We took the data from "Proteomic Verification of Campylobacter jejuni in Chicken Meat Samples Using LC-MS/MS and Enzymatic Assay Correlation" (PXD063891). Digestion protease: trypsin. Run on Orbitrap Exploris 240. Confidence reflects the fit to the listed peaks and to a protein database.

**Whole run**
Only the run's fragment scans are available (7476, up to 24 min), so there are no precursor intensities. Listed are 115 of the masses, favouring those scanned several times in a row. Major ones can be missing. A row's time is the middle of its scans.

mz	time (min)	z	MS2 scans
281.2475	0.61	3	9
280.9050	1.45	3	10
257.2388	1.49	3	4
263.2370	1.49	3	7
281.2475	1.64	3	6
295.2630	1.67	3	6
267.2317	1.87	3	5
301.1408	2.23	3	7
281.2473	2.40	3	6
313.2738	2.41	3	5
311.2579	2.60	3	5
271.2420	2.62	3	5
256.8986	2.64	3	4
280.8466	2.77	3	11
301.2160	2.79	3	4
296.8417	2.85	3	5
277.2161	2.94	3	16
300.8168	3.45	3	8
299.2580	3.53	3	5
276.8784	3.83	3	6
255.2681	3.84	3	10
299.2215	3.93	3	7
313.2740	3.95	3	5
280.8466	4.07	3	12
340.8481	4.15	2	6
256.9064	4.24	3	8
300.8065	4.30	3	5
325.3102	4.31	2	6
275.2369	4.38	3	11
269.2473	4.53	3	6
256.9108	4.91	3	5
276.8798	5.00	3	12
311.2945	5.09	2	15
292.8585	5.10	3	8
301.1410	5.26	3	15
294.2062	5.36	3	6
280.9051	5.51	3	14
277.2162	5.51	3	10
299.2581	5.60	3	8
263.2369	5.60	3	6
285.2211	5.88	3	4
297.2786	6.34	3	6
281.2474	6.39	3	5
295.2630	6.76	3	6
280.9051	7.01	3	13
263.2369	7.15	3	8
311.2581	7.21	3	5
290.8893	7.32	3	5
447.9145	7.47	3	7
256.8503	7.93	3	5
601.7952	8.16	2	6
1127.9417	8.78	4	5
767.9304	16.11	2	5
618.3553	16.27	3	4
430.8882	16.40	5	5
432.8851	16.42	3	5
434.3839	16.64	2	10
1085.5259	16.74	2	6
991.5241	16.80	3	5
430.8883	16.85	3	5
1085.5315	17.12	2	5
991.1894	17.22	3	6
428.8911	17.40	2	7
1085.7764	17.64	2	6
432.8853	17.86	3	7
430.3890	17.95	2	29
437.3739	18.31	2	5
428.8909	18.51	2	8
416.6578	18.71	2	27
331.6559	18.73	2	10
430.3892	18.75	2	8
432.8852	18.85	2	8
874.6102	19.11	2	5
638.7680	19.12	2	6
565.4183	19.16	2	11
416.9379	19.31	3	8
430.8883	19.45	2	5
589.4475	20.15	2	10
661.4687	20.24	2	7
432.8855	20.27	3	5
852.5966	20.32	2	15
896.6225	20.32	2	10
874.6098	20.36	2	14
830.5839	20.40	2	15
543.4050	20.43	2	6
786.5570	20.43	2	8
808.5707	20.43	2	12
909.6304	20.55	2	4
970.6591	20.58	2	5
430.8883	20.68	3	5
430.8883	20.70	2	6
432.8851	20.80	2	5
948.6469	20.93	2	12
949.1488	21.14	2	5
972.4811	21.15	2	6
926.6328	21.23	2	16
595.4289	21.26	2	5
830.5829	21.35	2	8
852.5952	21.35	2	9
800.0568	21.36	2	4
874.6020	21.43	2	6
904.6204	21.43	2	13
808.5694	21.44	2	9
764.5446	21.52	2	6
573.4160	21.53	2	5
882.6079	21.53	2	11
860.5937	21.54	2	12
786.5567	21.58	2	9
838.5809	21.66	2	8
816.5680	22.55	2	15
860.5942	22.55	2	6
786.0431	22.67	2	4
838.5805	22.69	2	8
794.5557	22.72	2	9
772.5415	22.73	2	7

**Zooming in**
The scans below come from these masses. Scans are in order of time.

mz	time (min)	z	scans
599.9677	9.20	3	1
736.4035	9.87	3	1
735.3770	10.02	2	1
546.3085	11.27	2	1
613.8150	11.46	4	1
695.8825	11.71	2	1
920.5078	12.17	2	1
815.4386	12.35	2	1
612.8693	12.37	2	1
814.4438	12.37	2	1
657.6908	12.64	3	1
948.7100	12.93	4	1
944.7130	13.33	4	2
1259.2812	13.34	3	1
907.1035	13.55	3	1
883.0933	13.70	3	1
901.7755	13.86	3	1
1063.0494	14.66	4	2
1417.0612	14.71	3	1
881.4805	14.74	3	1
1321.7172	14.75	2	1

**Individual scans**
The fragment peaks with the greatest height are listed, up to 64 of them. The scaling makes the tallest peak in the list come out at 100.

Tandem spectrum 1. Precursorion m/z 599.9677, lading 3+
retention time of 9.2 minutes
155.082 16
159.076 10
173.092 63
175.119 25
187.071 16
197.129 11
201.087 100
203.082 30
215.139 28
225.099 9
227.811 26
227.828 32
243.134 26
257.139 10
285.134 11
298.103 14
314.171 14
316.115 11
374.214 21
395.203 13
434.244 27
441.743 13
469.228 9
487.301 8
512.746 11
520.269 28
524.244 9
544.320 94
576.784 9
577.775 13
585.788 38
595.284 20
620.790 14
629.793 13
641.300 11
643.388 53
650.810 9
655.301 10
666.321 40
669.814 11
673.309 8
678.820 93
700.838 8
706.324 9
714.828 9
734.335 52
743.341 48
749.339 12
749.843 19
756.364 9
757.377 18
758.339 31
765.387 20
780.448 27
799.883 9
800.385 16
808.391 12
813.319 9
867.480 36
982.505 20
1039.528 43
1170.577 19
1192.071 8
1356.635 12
Fragment assignments: -
Putative IDs: unknown

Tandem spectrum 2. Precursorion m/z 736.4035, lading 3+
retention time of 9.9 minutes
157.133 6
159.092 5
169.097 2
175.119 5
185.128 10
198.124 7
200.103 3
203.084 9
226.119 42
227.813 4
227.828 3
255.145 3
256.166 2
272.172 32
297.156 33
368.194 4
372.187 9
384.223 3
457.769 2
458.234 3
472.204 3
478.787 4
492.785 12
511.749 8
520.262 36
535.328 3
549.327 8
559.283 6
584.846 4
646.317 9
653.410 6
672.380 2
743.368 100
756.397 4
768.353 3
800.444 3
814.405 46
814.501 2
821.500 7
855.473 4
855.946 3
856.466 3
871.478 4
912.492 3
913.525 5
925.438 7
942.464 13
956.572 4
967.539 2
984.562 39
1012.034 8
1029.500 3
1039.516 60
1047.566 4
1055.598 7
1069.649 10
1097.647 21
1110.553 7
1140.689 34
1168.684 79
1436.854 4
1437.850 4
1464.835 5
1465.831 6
Fragment assignments: 175.119 [y1+ +R] | 272.172 [y2+ +P] | 458.234 [y4+ +GE] | 559.283 [y5+ +T] | 646.317 [y6+ +S] | 743.368 [y7+ +P] | 372.187 [y7++] | 814.405 [y8+ +A] | 942.464 [y9+ +Q] | 1039.516 [y10+ +P] | 520.262 [y10++] | 1110.553 [y11+ +A] | 855.946 [y16++] | 912.492 [y17++ +I] | 1012.034 [y19++ +AQ] | 1047.566 [y20++ +A] | 185.128 [b2+ +IA] | 256.166 [b3+ +A] | 384.223 [b4+ +Q] | 653.410 [b6+ +IR] | 821.500 [b8+ +PA] | 984.562 [b9+ +Y] | 492.785 [b9++] | 1097.647 [b10+ +L] | 549.327 [b10++] | 1168.684 [b11+ +A] | 584.846 [b11++] | 1464.835 [b14+ +PQA] | 255.145 [y2-NH3+] | 925.438 [y9-NH3+] | 511.749 [y10-NH3++] | 967.539 [b9-NH3+] | 157.133 [a2+] | 956.572 [a9+] | 1069.649 [a10+] | 1140.689 [a11+] | 169.097 [internal PA] | 198.124 [internal PQ-CO] | 200.103 [internal AQ] | 226.119 [internal PQ] | 297.156 [internal APQ] | 368.194 [internal APQA] | 472.204 [internal PSTGE] | 1465.831 [b14+ iso1]
Putative IDs:
1. IAAQIRPAYLAPQAPSTGEPR, 99%

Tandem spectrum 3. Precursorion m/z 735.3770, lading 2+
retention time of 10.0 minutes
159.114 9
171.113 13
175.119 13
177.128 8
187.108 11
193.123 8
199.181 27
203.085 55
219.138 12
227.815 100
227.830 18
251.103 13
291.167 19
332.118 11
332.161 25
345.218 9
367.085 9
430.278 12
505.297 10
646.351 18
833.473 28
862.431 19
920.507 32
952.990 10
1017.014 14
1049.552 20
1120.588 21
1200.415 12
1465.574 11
Fragment assignments: 291.167 [y3+ +SGK] | 505.297 [y5+ +TI] | 833.473 [y9+] | 920.507 [y10+ +S] | 1049.552 [y11+ +E] | 1120.588 [y12+ +A] | 251.103 [b2+ +YS] | 187.108 [y2-NH3+] | 332.161 [b3-H2O+]
Putative IDs:
1. YSVAESGGTLTISGK, 99%

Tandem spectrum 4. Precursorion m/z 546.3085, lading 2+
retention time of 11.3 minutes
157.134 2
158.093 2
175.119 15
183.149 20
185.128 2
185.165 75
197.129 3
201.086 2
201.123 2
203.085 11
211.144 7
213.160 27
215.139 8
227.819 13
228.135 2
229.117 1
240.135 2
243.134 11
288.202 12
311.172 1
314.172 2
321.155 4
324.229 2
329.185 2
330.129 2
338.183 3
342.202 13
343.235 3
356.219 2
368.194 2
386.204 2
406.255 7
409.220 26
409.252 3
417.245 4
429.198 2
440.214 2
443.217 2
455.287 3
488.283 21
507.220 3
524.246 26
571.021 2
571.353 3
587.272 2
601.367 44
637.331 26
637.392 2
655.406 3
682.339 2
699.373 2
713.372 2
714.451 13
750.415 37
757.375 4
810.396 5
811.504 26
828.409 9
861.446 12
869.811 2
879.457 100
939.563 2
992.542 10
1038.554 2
Fragment assignments: 175.119 [y1+ +R] | 338.183 [y2+ +Y] | 409.220 [y3+ +A] | 524.246 [y4+ +D] | 637.331 [y5+ +I] | 750.415 [y6+ +L] | 879.457 [y7+ +E] | 992.542 [y8+ +I] | 213.160 [b2+ +VI] | 342.202 [b3+ +E] | 455.287 [b4+ +L] | 158.093 [y1-NH3+] | 321.155 [y2-NH3+] | 507.220 [y4-NH3+] | 861.446 [y7-H2O+] | 185.165 [a2+] | 201.123 [internal ID-CO] | 215.139 [internal IE-CO] | 229.117 [internal ID] | 243.134 [internal IE] | 356.219 [internal IEL]
Putative IDs:
1. VIELIDAYR, 99%
Looks chimeric with: EKAEELGAPILAEIR, charge 3, m/z 546.97; its peaks: 288.202 [y2+] | 329.185 [b3+] | 417.245 [y3+] | 488.283 [y4+] | 601.367 [y5+] | 714.451 [y6+] | 757.375 [b7+] | 811.504 [y7+] | 828.409 [b8+] | 939.563 [y9+]

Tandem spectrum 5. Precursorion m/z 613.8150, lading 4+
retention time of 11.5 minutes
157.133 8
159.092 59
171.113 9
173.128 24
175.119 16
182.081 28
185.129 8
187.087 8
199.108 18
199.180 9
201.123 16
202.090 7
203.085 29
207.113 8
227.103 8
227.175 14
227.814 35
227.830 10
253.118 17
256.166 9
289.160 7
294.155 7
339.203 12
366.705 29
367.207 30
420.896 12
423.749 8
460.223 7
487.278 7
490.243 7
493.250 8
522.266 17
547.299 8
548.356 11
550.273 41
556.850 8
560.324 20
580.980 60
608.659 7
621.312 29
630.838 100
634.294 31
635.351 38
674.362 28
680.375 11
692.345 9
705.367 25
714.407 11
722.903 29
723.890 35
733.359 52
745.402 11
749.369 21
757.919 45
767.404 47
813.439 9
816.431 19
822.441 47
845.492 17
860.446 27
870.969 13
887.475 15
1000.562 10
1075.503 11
Fragment assignments: 175.119 [y1+ +R] | 548.356 [y4+ +FLL] | 630.838 [y11++] | 420.896 [y11+++] | 680.375 [y12++ +V] | 723.890 [y13++ +S] | 767.404 [y14++ +S] | 860.446 [y15++ +W] | 490.243 [b4+] | 634.294 [b6+ +SG] | 733.359 [b7+ +V] | 460.223 [b8++ +W] | 1075.503 [b10-H2O+] | 705.367 [a7+] | 159.092 [imm W]
Putative IDs:
1. RAFDSGVWSSVPASERGDFLLR, 90%

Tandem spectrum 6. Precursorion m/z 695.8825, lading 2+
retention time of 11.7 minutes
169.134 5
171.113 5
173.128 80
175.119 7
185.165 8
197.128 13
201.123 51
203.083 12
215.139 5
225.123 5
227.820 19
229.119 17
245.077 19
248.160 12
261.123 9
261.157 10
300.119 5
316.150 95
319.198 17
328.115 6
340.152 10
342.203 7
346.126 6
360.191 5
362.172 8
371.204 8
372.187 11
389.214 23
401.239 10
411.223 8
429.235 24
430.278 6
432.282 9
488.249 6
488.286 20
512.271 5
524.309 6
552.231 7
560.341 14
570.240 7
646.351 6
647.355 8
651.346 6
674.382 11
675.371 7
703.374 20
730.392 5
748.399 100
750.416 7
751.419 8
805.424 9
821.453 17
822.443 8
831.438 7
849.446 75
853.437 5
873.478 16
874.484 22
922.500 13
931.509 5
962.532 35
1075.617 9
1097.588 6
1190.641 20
Fragment assignments: 261.157 [y3+ +GGK] | 389.214 [y4+ +Q] | 488.286 [y5+ +V] | 651.346 [y6+ +Y] | 748.399 [y7+ +P] | 849.446 [y8+ +T] | 962.532 [y9+ +L] | 1075.617 [y10+ +L] | 1190.641 [y11+ +D] | 201.123 [b2+ +SI] | 316.150 [b3+ +D] | 429.235 [b4+ +L] | 371.204 [y4-H2O+] | 372.187 [y4-NH3+] | 831.438 [y8-H2O+] | 411.223 [b4-H2O+] | 524.309 [b5-H2O+] | 173.128 [a2+] | 401.239 [a4+] | 197.128 [internal LT-H2O] | 215.139 [internal LT] | 229.119 [internal ID] | 261.123 [internal PY] | 342.203 [internal IDL] | 360.191 [internal PYV] | 362.172 [internal TPY] | 488.249 [internal PYVQ]
Putative IDs:
1. SIDLLTPYVQGGK, 99%
Looks chimeric with: LVVTHEAPTFLGLGSEIAAR, charge 3, m/z 694.38; its peaks: 175.119 [y1+] | 430.278 [y4+] | 646.351 [y6+] | 703.374 [y7+] | 750.416 [b7+] | 873.478 [y9+]

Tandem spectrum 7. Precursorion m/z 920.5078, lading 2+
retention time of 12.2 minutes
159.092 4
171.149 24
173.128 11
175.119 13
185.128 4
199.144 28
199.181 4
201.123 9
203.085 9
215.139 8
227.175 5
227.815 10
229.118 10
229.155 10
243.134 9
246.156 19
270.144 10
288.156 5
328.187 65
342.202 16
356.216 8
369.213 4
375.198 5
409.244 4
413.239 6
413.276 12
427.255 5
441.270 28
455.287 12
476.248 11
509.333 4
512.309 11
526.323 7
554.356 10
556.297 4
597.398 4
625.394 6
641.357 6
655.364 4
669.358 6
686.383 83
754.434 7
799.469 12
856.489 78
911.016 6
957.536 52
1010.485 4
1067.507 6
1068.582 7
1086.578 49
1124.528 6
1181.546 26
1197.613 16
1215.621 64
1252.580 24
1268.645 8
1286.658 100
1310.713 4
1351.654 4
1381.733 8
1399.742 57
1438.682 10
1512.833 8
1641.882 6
Fragment assignments: 175.119 [y1+ +R] | 246.156 [y2+ +A] | 375.198 [y3+ +E] | 476.248 [y4+ +T] | 686.383 [y6+ +PI] | 799.469 [y7+ +L] | 856.489 [y8+ +G] | 957.536 [y9+ +T] | 1086.578 [y10+ +E] | 1215.621 [y11+ +E] | 1286.658 [y12+ +A] | 1399.742 [y13+ +L] | 1512.833 [y14+ +L] | 1641.882 [y15+ +E] | 199.144 [b2+ +VV] | 328.187 [b3+ +E] | 441.270 [b4+ +L] | 554.356 [b5+ +L] | 625.394 [b6+ +A] | 754.434 [b7+ +E] | 669.358 [y6-NH3+] | 1197.613 [y11-H2O+] | 1268.645 [y12-H2O+] | 1381.733 [y13-H2O+] | 171.149 [a2+] | 413.276 [a4+] | 597.398 [a6+] | 185.128 [internal LA] | 199.181 [internal LL-CO] | 201.123 [internal VE-CO] | 215.139 [internal IT] | 227.175 [internal LL] | 229.118 [internal VE] | 243.134 [internal EL] | 342.202 [internal VEL] | 356.216 [internal ELL] | 369.213 [internal TGLP] | 427.255 [internal ELLA] | 455.287 [internal VELL]
Putative IDs:
1. VVELLAEETGLPITEAR, 50%
2. VVEILAEETGLPITEAR, 50%

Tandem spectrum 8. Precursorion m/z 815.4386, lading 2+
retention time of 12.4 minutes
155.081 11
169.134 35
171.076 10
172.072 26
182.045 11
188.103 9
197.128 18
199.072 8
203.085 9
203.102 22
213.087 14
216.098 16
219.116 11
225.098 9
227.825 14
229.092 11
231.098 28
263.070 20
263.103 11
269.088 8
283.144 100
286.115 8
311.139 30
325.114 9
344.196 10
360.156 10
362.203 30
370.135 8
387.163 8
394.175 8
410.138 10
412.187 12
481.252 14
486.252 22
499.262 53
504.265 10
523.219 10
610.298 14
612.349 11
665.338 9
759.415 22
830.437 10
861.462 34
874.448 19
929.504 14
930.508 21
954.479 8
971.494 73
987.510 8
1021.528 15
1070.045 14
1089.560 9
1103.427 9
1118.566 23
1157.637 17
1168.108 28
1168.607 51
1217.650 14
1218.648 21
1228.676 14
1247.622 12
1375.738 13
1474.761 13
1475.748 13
Fragment assignments: 830.437 [y7+] | 929.504 [y8+ +V] | 1157.637 [y10+ +N(deam)I] | 1228.676 [y11+ +A] | 1375.738 [y12+ +F] | 1474.761 [y13+ +V] | 155.081 [b2+ +GP] | 930.508 [y8+ iso1]
Putative IDs:
1. GPVFAN(deam)IVIADEINR selected as M+1, 45%
2. another sequence or form, 55%

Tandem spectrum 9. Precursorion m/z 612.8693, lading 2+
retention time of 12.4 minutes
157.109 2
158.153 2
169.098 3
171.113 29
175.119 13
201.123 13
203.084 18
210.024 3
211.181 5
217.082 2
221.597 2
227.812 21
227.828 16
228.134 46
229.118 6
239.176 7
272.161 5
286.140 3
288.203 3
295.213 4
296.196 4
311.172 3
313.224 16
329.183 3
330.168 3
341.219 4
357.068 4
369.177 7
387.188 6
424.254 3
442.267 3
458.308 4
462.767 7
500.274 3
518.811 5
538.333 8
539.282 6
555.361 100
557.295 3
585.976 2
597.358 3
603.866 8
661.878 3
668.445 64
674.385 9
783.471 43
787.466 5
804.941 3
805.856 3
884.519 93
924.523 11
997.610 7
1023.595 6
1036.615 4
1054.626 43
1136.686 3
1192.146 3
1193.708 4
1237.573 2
Fragment assignments: 175.119 [y1+ +R] | 288.203 [y2+ +L] | 458.308 [y4+ +AV] | 555.361 [y5+ +P] | 668.445 [y6+ +I] | 783.471 [y7+ +D] | 884.519 [y8+ +T] | 997.610 [y9+ +L] | 1054.626 [y10+ +G] | 171.113 [b2+ +GI] | 228.134 [b3+ +G] | 341.219 [b4+ +L] | 442.267 [b5+ +T] | 557.295 [b6+ +D] | 157.109 [y1-H2O+] | 538.333 [y5-NH3+] | 1036.615 [y10-H2O+] | 518.811 [y10-H2O++] | 424.254 [b5-H2O+] | 539.282 [b6-H2O+] | 313.224 [a4+] | 603.866 [precursor-H2O++] | 169.098 [internal PA] | 201.123 [internal DI-CO] | 217.082 [internal TD] | 229.118 [internal DI] | 272.161 [internal GLT] | 330.168 [internal LTD] | 387.188 [internal GLTD]
Putative IDs:
1. GIGLTDIPAVLR, 99%

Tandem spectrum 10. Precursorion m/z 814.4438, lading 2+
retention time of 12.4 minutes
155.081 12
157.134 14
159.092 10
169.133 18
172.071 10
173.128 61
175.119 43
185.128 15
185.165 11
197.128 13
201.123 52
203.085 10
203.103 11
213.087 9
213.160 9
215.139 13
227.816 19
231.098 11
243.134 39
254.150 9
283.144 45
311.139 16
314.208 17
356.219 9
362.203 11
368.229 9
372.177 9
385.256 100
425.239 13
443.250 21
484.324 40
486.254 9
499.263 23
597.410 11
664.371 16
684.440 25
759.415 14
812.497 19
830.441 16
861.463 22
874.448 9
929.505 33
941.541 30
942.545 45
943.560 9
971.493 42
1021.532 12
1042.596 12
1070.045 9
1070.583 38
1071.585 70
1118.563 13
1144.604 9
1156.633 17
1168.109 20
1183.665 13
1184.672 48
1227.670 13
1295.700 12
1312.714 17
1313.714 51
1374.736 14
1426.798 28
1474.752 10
Fragment assignments: 175.119 [y1+ +R] | 830.441 [y7+] | 929.505 [y8+ +V] | 1042.596 [y9+ +I] | 1156.633 [y10+ +N] | 1227.670 [y11+ +A] | 1374.736 [y12+ +F] | 155.081 [b2+ +GP] | 254.150 [b3+ +V]
Putative IDs:
1. GPVFANIVIADEINR, 90%
Looks chimeric with: FYTEEGNFDM(ox)VGNNTPVFFVRDPMKFPDFIHSQK, charge 5, m/z 814.78; its peaks: 311.139 [b2+] | 362.203 [y3+] | 499.263 [y4+] | 759.415 [y6+] | 874.448 [y7+] | 971.493 [y8+] | 1118.563 [y9+] | 1474.752 [y12+]

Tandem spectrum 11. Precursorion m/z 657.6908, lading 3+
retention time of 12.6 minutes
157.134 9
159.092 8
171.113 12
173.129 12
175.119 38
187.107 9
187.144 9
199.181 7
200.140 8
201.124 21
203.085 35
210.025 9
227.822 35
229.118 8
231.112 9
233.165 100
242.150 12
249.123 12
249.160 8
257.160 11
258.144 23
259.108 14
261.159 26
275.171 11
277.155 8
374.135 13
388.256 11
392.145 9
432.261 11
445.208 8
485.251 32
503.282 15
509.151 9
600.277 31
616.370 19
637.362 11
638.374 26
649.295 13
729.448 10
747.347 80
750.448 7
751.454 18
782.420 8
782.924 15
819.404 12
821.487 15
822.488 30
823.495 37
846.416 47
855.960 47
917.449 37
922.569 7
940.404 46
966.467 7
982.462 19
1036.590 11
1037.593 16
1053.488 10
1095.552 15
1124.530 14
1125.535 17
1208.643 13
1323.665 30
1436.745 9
Fragment assignments: -
Putative IDs: not identified

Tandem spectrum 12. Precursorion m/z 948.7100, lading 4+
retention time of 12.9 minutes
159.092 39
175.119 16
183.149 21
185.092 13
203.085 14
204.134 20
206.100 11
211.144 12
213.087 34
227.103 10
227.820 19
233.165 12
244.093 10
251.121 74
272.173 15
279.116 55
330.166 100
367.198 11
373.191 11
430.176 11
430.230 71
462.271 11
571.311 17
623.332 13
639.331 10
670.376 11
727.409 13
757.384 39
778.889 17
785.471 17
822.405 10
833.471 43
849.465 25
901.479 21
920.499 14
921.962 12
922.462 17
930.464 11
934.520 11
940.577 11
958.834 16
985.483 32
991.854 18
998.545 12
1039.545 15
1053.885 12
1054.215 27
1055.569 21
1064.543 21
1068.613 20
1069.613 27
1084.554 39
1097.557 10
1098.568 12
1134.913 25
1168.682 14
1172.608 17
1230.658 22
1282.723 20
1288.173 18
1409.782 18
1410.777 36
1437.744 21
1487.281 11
Fragment assignments: 175.119 [y1+ +R] | 623.332 [y5+] | 833.471 [y7+ +PI] | 934.520 [y8+ +T] | 462.271 [b4+] | 901.479 [b8+] | 1064.543 [b9+ +Y]
Putative IDs:
1. KGIYPNLDYPSGPAYHLM(ox)GFDTEQFTPIFVMAR, 55%
2. another sequence or form, 45%

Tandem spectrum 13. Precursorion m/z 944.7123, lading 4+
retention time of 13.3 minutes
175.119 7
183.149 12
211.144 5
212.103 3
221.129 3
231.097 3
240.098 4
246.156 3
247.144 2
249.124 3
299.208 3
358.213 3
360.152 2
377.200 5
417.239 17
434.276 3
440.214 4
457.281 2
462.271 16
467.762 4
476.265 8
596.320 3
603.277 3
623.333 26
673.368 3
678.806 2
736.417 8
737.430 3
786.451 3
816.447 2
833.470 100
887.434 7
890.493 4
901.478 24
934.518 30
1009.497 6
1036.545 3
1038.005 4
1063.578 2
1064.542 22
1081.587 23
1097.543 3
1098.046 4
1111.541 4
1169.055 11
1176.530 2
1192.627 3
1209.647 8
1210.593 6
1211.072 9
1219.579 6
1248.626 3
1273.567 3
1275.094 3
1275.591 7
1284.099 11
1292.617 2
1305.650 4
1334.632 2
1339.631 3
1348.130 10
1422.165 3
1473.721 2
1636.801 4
Fragment assignments: 175.119 [y1+ +R] | 246.156 [y2+ +A] | 377.200 [y3+ +M] | 476.265 [y4+ +V] | 623.333 [y5+ +F] | 736.417 [y6+ +I] | 833.470 [y7+ +P] | 417.239 [y7++] | 934.518 [y8+ +T] | 467.762 [y8++] | 1081.587 [y9+ +F] | 1209.647 [y10+ +Q] | 299.208 [b3+ +KGI] | 462.271 [b4+ +Y] | 673.368 [b6+ +PN] | 786.451 [b7+ +L] | 901.478 [b8+ +D] | 1064.542 [b9+ +Y] | 1248.626 [b11+ +PS] | 1305.650 [b12+ +G] | 1636.801 [b15+ +PAY] | 887.434 [b16++ +H] | 1009.497 [b18++ +LM] | 1038.005 [b19++ +G] | 1111.541 [b20++ +F] | 1169.055 [b21++ +D] | 1219.579 [b22++ +T] | 1284.099 [b23++ +E] | 1348.130 [b24++ +Q] | 816.447 [y7-NH3+] | 1063.578 [y9-H2O+] | 1192.627 [y10-NH3+] | 596.320 [y10-H2O++] | 1211.072 [b22-NH3++] | 1275.094 [b23-H2O++] | 1275.591 [b23-NH3++] | 434.276 [a4+] | 1036.545 [a9+] | 183.149 [internal PI-CO] | 211.144 [internal PI] | 212.103 [internal PN] | 221.129 [internal FT-CO] | 231.097 [internal TE] | 247.144 [internal FV] | 249.124 [internal FT] | 358.213 [internal PIF] | 440.214 [internal PNLD] | 457.281 [internal PIFV] | 603.277 [internal PNLDY]
Putative IDs:
1. KGIYPNLDYPSGPAYHLMGFDTEQFTPIFVMAR, 99%

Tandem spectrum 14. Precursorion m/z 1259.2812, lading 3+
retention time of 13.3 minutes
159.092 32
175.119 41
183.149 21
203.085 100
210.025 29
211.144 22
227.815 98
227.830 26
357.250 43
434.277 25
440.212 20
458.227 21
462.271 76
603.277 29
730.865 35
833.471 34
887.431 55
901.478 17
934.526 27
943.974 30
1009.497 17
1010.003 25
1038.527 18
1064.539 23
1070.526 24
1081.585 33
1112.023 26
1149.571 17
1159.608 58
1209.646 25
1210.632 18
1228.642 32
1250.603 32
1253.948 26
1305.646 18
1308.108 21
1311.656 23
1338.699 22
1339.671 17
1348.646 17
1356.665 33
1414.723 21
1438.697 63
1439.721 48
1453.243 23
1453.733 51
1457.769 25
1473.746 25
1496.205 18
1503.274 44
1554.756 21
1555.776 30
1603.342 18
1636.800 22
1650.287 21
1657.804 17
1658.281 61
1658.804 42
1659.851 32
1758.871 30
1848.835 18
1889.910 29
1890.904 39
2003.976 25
Same neutral mass as scan 13, in a different charge state and at about the same time. The peaks in common include scan 13's b15+, b16++, b18++, y1+, y7+, y8+, y9+ and y10+.
Fragment assignments: 175.119 [y1+ +R] | 833.471 [y7+] | 934.526 [y8+ +T] | 1081.585 [y9+ +F] | 1209.646 [y10+ +Q] | 1338.699 [y11+ +E] | 1439.721 [y12+ +T] | 1554.756 [y13+ +D] | 1758.871 [y15+ +GF] | 1889.910 [y16+ +M] | 1070.526 [y18++ +HL] | 1308.108 [y23++] | 1356.665 [y24++ +P] | 1657.804 [y29++] | 462.271 [b4+] | 901.478 [b8+] | 1064.539 [b9+ +Y] | 1305.646 [b12+ +PSG] | 1473.746 [b14+ +PA] | 1636.800 [b15+ +Y] | 887.431 [b16++ +H] | 943.974 [b17++ +L] | 1009.497 [b18++ +M] | 434.277 [a4+] | 440.212 [internal PNLD] | 603.277 [internal PNLDY] | 1010.003 [b18++ iso1] | 1890.904 [y16+ iso1]
Putative IDs:
1. KGIYPNLDYPSGPAYHLMGFDTEQFTPIFVMAR, 99%

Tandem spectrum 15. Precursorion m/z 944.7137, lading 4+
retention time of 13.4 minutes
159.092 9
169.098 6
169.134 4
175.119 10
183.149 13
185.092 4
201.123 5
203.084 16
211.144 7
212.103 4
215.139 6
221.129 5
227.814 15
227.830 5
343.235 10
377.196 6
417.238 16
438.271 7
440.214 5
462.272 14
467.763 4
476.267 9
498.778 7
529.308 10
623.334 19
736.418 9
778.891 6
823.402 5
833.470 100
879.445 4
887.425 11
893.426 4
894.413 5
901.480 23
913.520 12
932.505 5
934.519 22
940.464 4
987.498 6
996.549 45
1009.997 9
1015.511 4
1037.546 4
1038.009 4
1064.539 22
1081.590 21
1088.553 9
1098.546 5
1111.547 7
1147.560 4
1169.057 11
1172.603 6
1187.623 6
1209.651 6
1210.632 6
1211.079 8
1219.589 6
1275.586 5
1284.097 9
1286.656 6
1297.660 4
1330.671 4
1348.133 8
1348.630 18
Same neutral mass as scan 14, at another charge and at about the same time. Shared peaks include scan 14's b8+, b9+, b16++, y1+, y7+, y8+, y9+ and y10+.
Fragment assignments: 175.119 [y1+ +R] | 377.196 [y3+ +MA] | 476.267 [y4+ +V] | 623.334 [y5+ +F] | 736.418 [y6+ +I] | 833.470 [y7+ +P] | 417.238 [y7++] | 934.519 [y8+ +T] | 467.763 [y8++] | 1081.590 [y9+ +F] | 1209.651 [y10+ +Q] | 462.272 [b4+] | 901.480 [b8+] | 1064.539 [b9+ +Y] | 887.425 [b16++] | 1038.009 [b19++ +LMG] | 1111.547 [b20++ +F] | 1169.057 [b21++ +D] | 1219.589 [b22++ +T] | 1284.097 [b23++ +E] | 1348.133 [b24++ +Q] | 169.098 [b2-NH3+] | 1211.079 [b22-NH3++] | 1275.586 [b23-NH3++] | 940.464 [precursor-NH3++++] | 183.149 [internal PI-CO] | 185.092 [internal PS] | 203.084 [internal MA] | 211.144 [internal PI] | 212.103 [internal PN] | 440.214 [internal PNLD] | 1348.630 [b24++ iso1]
Putative IDs:
1. KGIYPNLDYPSGPAYHLMGFDTEQFTPIFVMAR, 99%

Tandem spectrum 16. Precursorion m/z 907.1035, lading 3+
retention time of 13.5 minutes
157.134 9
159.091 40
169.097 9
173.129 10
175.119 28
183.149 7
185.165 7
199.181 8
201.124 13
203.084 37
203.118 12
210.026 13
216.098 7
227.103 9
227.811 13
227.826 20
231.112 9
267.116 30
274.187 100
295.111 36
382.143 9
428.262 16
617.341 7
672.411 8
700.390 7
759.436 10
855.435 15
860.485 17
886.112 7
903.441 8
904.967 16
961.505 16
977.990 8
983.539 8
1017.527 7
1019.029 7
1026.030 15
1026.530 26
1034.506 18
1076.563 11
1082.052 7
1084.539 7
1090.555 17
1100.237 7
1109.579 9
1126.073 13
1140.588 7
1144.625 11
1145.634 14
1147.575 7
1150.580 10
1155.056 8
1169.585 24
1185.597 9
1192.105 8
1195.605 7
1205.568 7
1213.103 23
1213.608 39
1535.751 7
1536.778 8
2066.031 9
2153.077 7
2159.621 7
Fragment assignments: 175.119 [y1+ +R] | 274.187 [y2+ +V] | 855.435 [y14++] | 904.967 [y15++ +V] | 961.505 [y16++ +L] | 1026.030 [y17++ +E] | 1090.555 [y18++ +E] | 1126.073 [y19++ +A] | 1169.585 [y20++ +S] | 1213.103 [y21++ +S] | 295.111 [b2+ +M(ox)F] | 382.143 [b3+ +S] | 617.341 [y5-H2O+] | 1017.527 [y17-NH3++] | 231.112 [b2-CH4SO+] | 267.116 [a2+] | 1026.530 [y17++ iso1] | 1213.608 [y21++ iso1]
Putative IDs:
1. M(ox)FSSAEELVNYIAENDVRFVDVR, 90%

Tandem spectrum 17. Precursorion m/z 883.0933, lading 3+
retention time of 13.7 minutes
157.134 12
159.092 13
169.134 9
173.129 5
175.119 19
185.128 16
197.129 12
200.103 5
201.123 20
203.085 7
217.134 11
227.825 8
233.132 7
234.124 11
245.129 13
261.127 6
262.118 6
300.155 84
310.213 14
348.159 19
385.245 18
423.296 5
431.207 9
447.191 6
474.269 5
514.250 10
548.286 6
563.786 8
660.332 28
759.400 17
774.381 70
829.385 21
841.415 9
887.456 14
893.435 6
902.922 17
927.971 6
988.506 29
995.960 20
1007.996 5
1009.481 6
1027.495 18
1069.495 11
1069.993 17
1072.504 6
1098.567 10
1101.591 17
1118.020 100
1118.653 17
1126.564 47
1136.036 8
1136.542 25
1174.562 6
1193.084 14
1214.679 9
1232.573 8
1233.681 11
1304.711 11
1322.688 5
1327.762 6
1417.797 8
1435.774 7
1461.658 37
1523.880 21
Fragment assignments: 175.119 [y1+ +R] | 548.286 [y4+ +LME] | 774.381 [y6+ +PE] | 1174.562 [y9+ +RED] | 829.385 [y13++] | 902.922 [y14++ +F] | 995.960 [y15++ +W] | 1069.495 [y16++ +F] | 1118.020 [y17++ +P] | 185.128 [b2+ +LA] | 300.155 [b3+ +D] | 157.134 [a2+] | 431.207 [internal PFW] | 159.092 [imm W] | 1069.993 [y16++ iso1]
Putative IDs:
1. LADIPFWFPEWAREDPELMER, 99%

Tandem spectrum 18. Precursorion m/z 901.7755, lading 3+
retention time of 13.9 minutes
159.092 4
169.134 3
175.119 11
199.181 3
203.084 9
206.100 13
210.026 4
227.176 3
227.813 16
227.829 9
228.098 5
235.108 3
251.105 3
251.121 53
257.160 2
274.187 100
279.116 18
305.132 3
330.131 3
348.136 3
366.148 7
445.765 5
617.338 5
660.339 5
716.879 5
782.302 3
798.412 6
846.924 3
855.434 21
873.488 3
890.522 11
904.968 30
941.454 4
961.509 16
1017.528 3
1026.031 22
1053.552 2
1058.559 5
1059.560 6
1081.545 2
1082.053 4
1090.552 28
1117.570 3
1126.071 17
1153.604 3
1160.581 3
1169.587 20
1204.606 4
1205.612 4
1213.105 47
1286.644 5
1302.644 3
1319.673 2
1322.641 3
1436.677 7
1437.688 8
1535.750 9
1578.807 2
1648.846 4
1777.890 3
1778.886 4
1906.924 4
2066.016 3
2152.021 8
Relative to scan 16, the neutral mass is about 15.98 Da lighter. Shared peaks include scan 16's y14++, y15++, y16++, y17++, y18++, y19++, y20++ and y21++.
Fragment assignments: 175.119 [y1+ +R] | 274.187 [y2+ +V] | 890.522 [y7+] | 445.765 [y7++] | 1319.673 [y11+] | 660.339 [y11++] | 716.879 [y12++ +I] | 798.412 [y13++ +Y] | 855.434 [y14++ +N] | 904.968 [y15++ +V] | 961.509 [y16++ +L] | 1026.031 [y17++ +E] | 1090.552 [y18++ +E] | 1126.071 [y19++ +A] | 1169.587 [y20++ +S] | 1213.105 [y21++ +S] | 1286.644 [y22++ +F] | 279.116 [b2+ +MF] | 366.148 [b3+ +S] | 782.302 [b7+] | 257.160 [y2-NH3+] | 617.338 [y5-H2O+] | 873.488 [y7-NH3+] | 1302.644 [y11-NH3+] | 846.924 [y14-NH3++] | 1081.545 [y18-H2O++] | 1160.581 [y20-H2O++] | 348.136 [b3-H2O+] | 251.121 [a2+] | 235.108 [internal FS] | 330.131 [internal AEE] | 1082.053 [y18-H2O++ iso1]
Putative IDs:
1. MFSSAEELVNYIAENDVRFVDVR, 99%

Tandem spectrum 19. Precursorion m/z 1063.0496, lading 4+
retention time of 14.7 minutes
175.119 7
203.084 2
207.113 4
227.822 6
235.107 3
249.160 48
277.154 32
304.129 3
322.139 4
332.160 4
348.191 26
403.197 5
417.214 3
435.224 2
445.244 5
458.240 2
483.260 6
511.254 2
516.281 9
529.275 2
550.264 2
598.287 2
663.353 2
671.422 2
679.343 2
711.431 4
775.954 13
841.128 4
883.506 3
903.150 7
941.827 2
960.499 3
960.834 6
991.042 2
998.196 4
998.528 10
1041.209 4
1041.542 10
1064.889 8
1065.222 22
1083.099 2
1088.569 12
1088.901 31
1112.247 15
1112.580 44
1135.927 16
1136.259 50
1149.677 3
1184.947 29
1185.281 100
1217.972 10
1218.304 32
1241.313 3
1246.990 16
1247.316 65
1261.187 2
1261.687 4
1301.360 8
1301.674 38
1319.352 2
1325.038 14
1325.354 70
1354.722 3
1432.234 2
Fragment assignments: 175.119 [y1+ +R] | 671.422 [y6+] | 711.431 [y13++] | 775.954 [y14++ +E] | 991.042 [y18++] | 1083.099 [y20++ +LA] | 1261.187 [y23++ +RAE] | 841.128 [y23+++] | 903.150 [y25+++ +AD] | 960.499 [y27+++ +GD] | 998.196 [y28+++ +L] | 1041.209 [y29+++ +E] | 1064.889 [y30+++ +A] | 1088.569 [y31+++ +A] | 1112.247 [y32+++ +A] | 1135.927 [y33+++ +A] | 1184.947 [y34+++ +F] | 1217.972 [y35+++ +V] | 1246.990 [y36+++ +S] | 277.154 [b2+ +YI] | 348.191 [b3+ +A] | 511.254 [b4+ +Y] | 598.287 [b5+ +S] | 1149.677 [y10-NH3+] | 679.343 [b6-H2O+] | 249.160 [a2+] | 483.260 [a4+] | 304.129 [internal AYS-H2O] | 322.139 [internal AYS] | 435.224 [internal IAYS] | 960.834 [y27+++ iso1] | 998.528 [y28+++ iso1] | 1041.542 [y29+++ iso1] | 1065.222 [y30+++ iso1] | 1088.901 [y31+++ iso1] | 1112.580 [y32+++ iso1] | 1136.259 [y33+++ iso1] | 1185.281 [y34+++ iso1] | 1218.304 [y35+++ iso1] | 1247.316 [y36+++ iso1] | 1261.687 [y23++ iso1]
Putative IDs:
1. YIAYSVFAAAAELGDADRAELASEVDEALAPLREQGLVVR, 99%

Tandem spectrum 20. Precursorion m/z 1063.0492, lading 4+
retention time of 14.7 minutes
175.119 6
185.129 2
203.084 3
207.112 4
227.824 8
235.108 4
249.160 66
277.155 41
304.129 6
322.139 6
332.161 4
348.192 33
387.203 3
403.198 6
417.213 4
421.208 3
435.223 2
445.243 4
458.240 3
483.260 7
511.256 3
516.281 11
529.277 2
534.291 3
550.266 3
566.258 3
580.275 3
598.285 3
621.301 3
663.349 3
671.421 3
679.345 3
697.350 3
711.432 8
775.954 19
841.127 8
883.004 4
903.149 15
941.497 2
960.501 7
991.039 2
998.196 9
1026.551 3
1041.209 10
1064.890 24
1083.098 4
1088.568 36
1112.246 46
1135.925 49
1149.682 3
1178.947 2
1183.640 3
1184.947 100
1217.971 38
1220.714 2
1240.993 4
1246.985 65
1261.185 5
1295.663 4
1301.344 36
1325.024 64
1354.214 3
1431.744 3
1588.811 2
Same precursor as scan 19 and at about the same time. The peaks in common include scan 19's y29+++, y30+++, y31+++, y32+++, y33+++, y34+++, y35+++ and y36+++.
Fragment assignments: 175.119 [y1+ +R] | 671.421 [y6+] | 711.432 [y13++] | 775.954 [y14++ +E] | 883.004 [y16++ +VD] | 991.039 [y18++ +SE] | 1026.551 [y19++ +A] | 1083.098 [y20++ +L] | 1261.185 [y23++ +RAE] | 841.127 [y23+++] | 1354.214 [y25++ +AD] | 903.149 [y25+++] | 941.497 [y26+++ +D] | 960.501 [y27+++ +G] | 998.196 [y28+++ +L] | 1041.209 [y29+++ +E] | 1064.890 [y30+++ +A] | 1088.568 [y31+++ +A] | 1112.246 [y32+++ +A] | 1135.925 [y33+++ +A] | 1184.947 [y34+++ +F] | 1217.971 [y35+++ +V] | 1246.985 [y36+++ +S] | 1301.344 [y37+++ +Y] | 1325.024 [y38+++ +A] | 277.155 [b2+ +YI] | 348.192 [b3+ +A] | 511.256 [b4+ +Y] | 598.285 [b5+ +S] | 697.350 [b6+ +V] | 1149.682 [y10-NH3+] | 1220.714 [y11-NH3+] | 1431.744 [y27-NH3++] | 580.275 [b5-H2O+] | 679.345 [b6-H2O+] | 249.160 [a2+] | 483.260 [a4+] | 185.129 [internal IA] | 207.112 [internal AY-CO] | 235.108 [internal AY] | 304.129 [internal AYS-H2O] | 322.139 [internal AYS] | 421.208 [internal AYSV] | 435.223 [internal IAYS]
Putative IDs:
1. YIAYSVFAAAAELGDADRAELASEVDEALAPLREQGLVVR, 99%

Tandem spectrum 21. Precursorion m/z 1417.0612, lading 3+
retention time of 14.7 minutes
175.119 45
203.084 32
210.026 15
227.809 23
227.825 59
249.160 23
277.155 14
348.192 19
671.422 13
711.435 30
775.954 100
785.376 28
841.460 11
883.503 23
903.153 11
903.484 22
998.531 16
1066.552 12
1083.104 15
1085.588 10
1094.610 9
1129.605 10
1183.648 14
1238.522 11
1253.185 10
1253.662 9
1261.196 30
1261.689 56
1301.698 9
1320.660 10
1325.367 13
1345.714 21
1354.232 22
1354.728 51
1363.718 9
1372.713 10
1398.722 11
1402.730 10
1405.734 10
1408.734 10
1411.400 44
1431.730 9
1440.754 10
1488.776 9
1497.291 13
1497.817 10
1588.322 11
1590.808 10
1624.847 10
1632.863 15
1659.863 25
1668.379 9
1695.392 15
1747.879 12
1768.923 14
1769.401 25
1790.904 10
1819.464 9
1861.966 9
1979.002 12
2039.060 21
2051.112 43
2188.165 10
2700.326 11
Same neutral mass as scan 20, at another charge and at about the same time. Recurring here: scan 20's b3+, y1+, y6+, y13++, y14++, y20++, y23++ and y25++.
Fragment assignments: 175.119 [y1+ +R] | 671.422 [y6+] | 711.435 [y13++] | 775.954 [y14++ +E] | 1083.104 [y20++] | 1261.196 [y23++ +RAE] | 1354.232 [y25++ +AD] | 277.155 [b2+ +YI] | 348.192 [b3+ +A] | 1345.714 [y25-NH3++] | 1402.730 [y26-H2O++] | 1431.730 [y27-NH3++] | 1588.322 [y30-NH3++] | 249.160 [a2+] | 1411.400 [precursor-NH3+++] | 1261.689 [y23++ iso1] | 1354.728 [y25++ iso1]
Putative IDs:
1. YIAYSVFAAAAELGDADRAELASEVDEALAPLREQGLVVR, 60%
2. another sequence or form, 40%

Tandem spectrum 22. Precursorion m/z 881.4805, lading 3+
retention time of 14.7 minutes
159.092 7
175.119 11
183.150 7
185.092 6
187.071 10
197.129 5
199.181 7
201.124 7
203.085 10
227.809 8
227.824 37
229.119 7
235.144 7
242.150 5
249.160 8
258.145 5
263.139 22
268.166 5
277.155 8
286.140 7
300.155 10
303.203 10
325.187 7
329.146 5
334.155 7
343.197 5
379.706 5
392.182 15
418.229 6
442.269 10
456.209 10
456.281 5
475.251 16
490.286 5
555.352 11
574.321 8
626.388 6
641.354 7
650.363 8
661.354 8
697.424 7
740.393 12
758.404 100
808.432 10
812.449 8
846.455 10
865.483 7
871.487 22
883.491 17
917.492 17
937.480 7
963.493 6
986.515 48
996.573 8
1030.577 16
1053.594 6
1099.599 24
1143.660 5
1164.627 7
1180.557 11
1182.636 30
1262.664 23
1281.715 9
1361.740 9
Fragment assignments: 303.203 [y3+ +GVK] | 418.229 [y4+ +D] | 475.251 [y5+ +G] | 574.321 [y6+ +V] | 661.354 [y7+ +S] | 758.404 [y8+ +P] | 379.706 [y8++] | 871.487 [y9+ +L] | 986.515 [y10+ +D] | 1099.599 [y11+ +L] | 1262.664 [y12+ +Y] | 1361.740 [y13+ +V] | 456.281 [b5+] | 555.352 [b6+ +V] | 626.388 [b7+ +A] | 697.424 [b8+ +A] | 812.449 [b9+ +D] | 883.491 [b10+ +A] | 996.573 [b11+ +L] | 1053.594 [b12+ +G] | 1182.636 [b13+ +E] | 1281.715 [b14+ +V] | 740.393 [y8-H2O+] | 865.483 [b10-H2O+] | 1164.627 [b13-H2O+] | 185.092 [internal PS] | 187.071 [internal AD] | 201.124 [internal EV-CO] | 229.119 [internal EV] | 235.144 [internal VY-CO] | 242.150 [internal AVA] | 249.160 [internal YL-CO] | 263.139 [internal VY] | 277.155 [internal YL] | 286.140 [internal GEV] | 300.155 [internal DAL] | 329.146 [internal AADA] | 343.197 [internal GITA] | 392.182 [internal YLD] | 456.209 [internal PSVGD]
Putative IDs:
1. IGITAVAADALGEVVYLDLPSVGDGVK, 99%

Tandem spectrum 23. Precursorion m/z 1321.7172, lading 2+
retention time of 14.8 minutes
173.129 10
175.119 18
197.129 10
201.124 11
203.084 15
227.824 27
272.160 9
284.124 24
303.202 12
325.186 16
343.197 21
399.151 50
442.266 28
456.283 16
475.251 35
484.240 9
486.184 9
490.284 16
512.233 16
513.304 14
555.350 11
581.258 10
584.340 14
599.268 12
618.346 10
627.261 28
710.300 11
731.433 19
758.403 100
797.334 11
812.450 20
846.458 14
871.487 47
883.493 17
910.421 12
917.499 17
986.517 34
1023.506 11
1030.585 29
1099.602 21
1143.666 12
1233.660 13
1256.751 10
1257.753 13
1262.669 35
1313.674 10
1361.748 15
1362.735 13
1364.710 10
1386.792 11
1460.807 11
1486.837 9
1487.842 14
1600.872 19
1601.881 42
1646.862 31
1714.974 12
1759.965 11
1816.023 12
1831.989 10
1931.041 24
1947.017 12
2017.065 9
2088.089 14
The same neutral mass as scan 22, at another charge and at about the same time. Recurring here: that scan's y3+, y5+, y8+, y9+, y10+, y11+, y12+ and y13+.
Fragment assignments: 303.202 [y3+ +GVK] | 475.251 [y5+ +GD] | 758.403 [y8+ +PSV] | 871.487 [y9+ +L] | 986.517 [y10+ +D] | 1099.602 [y11+ +L] | 1262.669 [y12+ +Y] | 1361.748 [y13+ +V] | 1460.807 [y14+ +V] | 1646.862 [y16+ +GE] | 1759.965 [y17+ +L] | 2017.065 [y20+ +ADA] | 2088.089 [y21+ +A] | 456.283 [b5+] | 555.350 [b6+ +V] | 812.450 [b9+ +AAD] | 883.493 [b10+ +A] | 272.160 [internal GIT] | 343.197 [internal GITA]
Putative IDs:
1. IGITAVAADALGEVVYLDLPSVGDGVK, 99%

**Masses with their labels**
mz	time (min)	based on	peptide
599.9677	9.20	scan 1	unassigned
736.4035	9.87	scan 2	IAAQIRPAYLAPQAPSTGEPR
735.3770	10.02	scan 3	YSVAESGGTLTISGK
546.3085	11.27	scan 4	VIELIDAYR
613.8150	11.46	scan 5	RAFDSGVWSSVPASERGDFLLR
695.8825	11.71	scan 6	SIDLLTPYVQGGK
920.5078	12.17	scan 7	VVELLAEETGLPITEAR (I or L uncertain)
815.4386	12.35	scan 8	GPVFAN(deam)IVIADEINR selected as M+1 (only a guess)
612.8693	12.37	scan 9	GIGLTDIPAVLR
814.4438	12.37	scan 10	GPVFANIVIADEINR
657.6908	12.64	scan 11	unassigned
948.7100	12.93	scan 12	KGIYPNLDYPSGPAYHLM(ox)GFDTEQFTPIFVMAR (uncertain)
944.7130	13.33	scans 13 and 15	KGIYPNLDYPSGPAYHLMGFDTEQFTPIFVMAR
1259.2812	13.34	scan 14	KGIYPNLDYPSGPAYHLMGFDTEQFTPIFVMAR
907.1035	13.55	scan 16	M(ox)FSSAEELVNYIAENDVRFVDVR
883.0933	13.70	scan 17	LADIPFWFPEWAREDPELMER
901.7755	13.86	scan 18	MFSSAEELVNYIAENDVRFVDVR
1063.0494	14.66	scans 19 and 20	YIAYSVFAAAAELGDADRAELASEVDEALAPLREQGLVVR
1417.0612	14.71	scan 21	YIAYSVFAAAAELGDADRAELASEVDEALAPLREQGLVVR (uncertain)
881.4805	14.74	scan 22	IGITAVAADALGEVVYLDLPSVGDGVK
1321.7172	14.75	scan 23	IGITAVAADALGEVVYLDLPSVGDGVK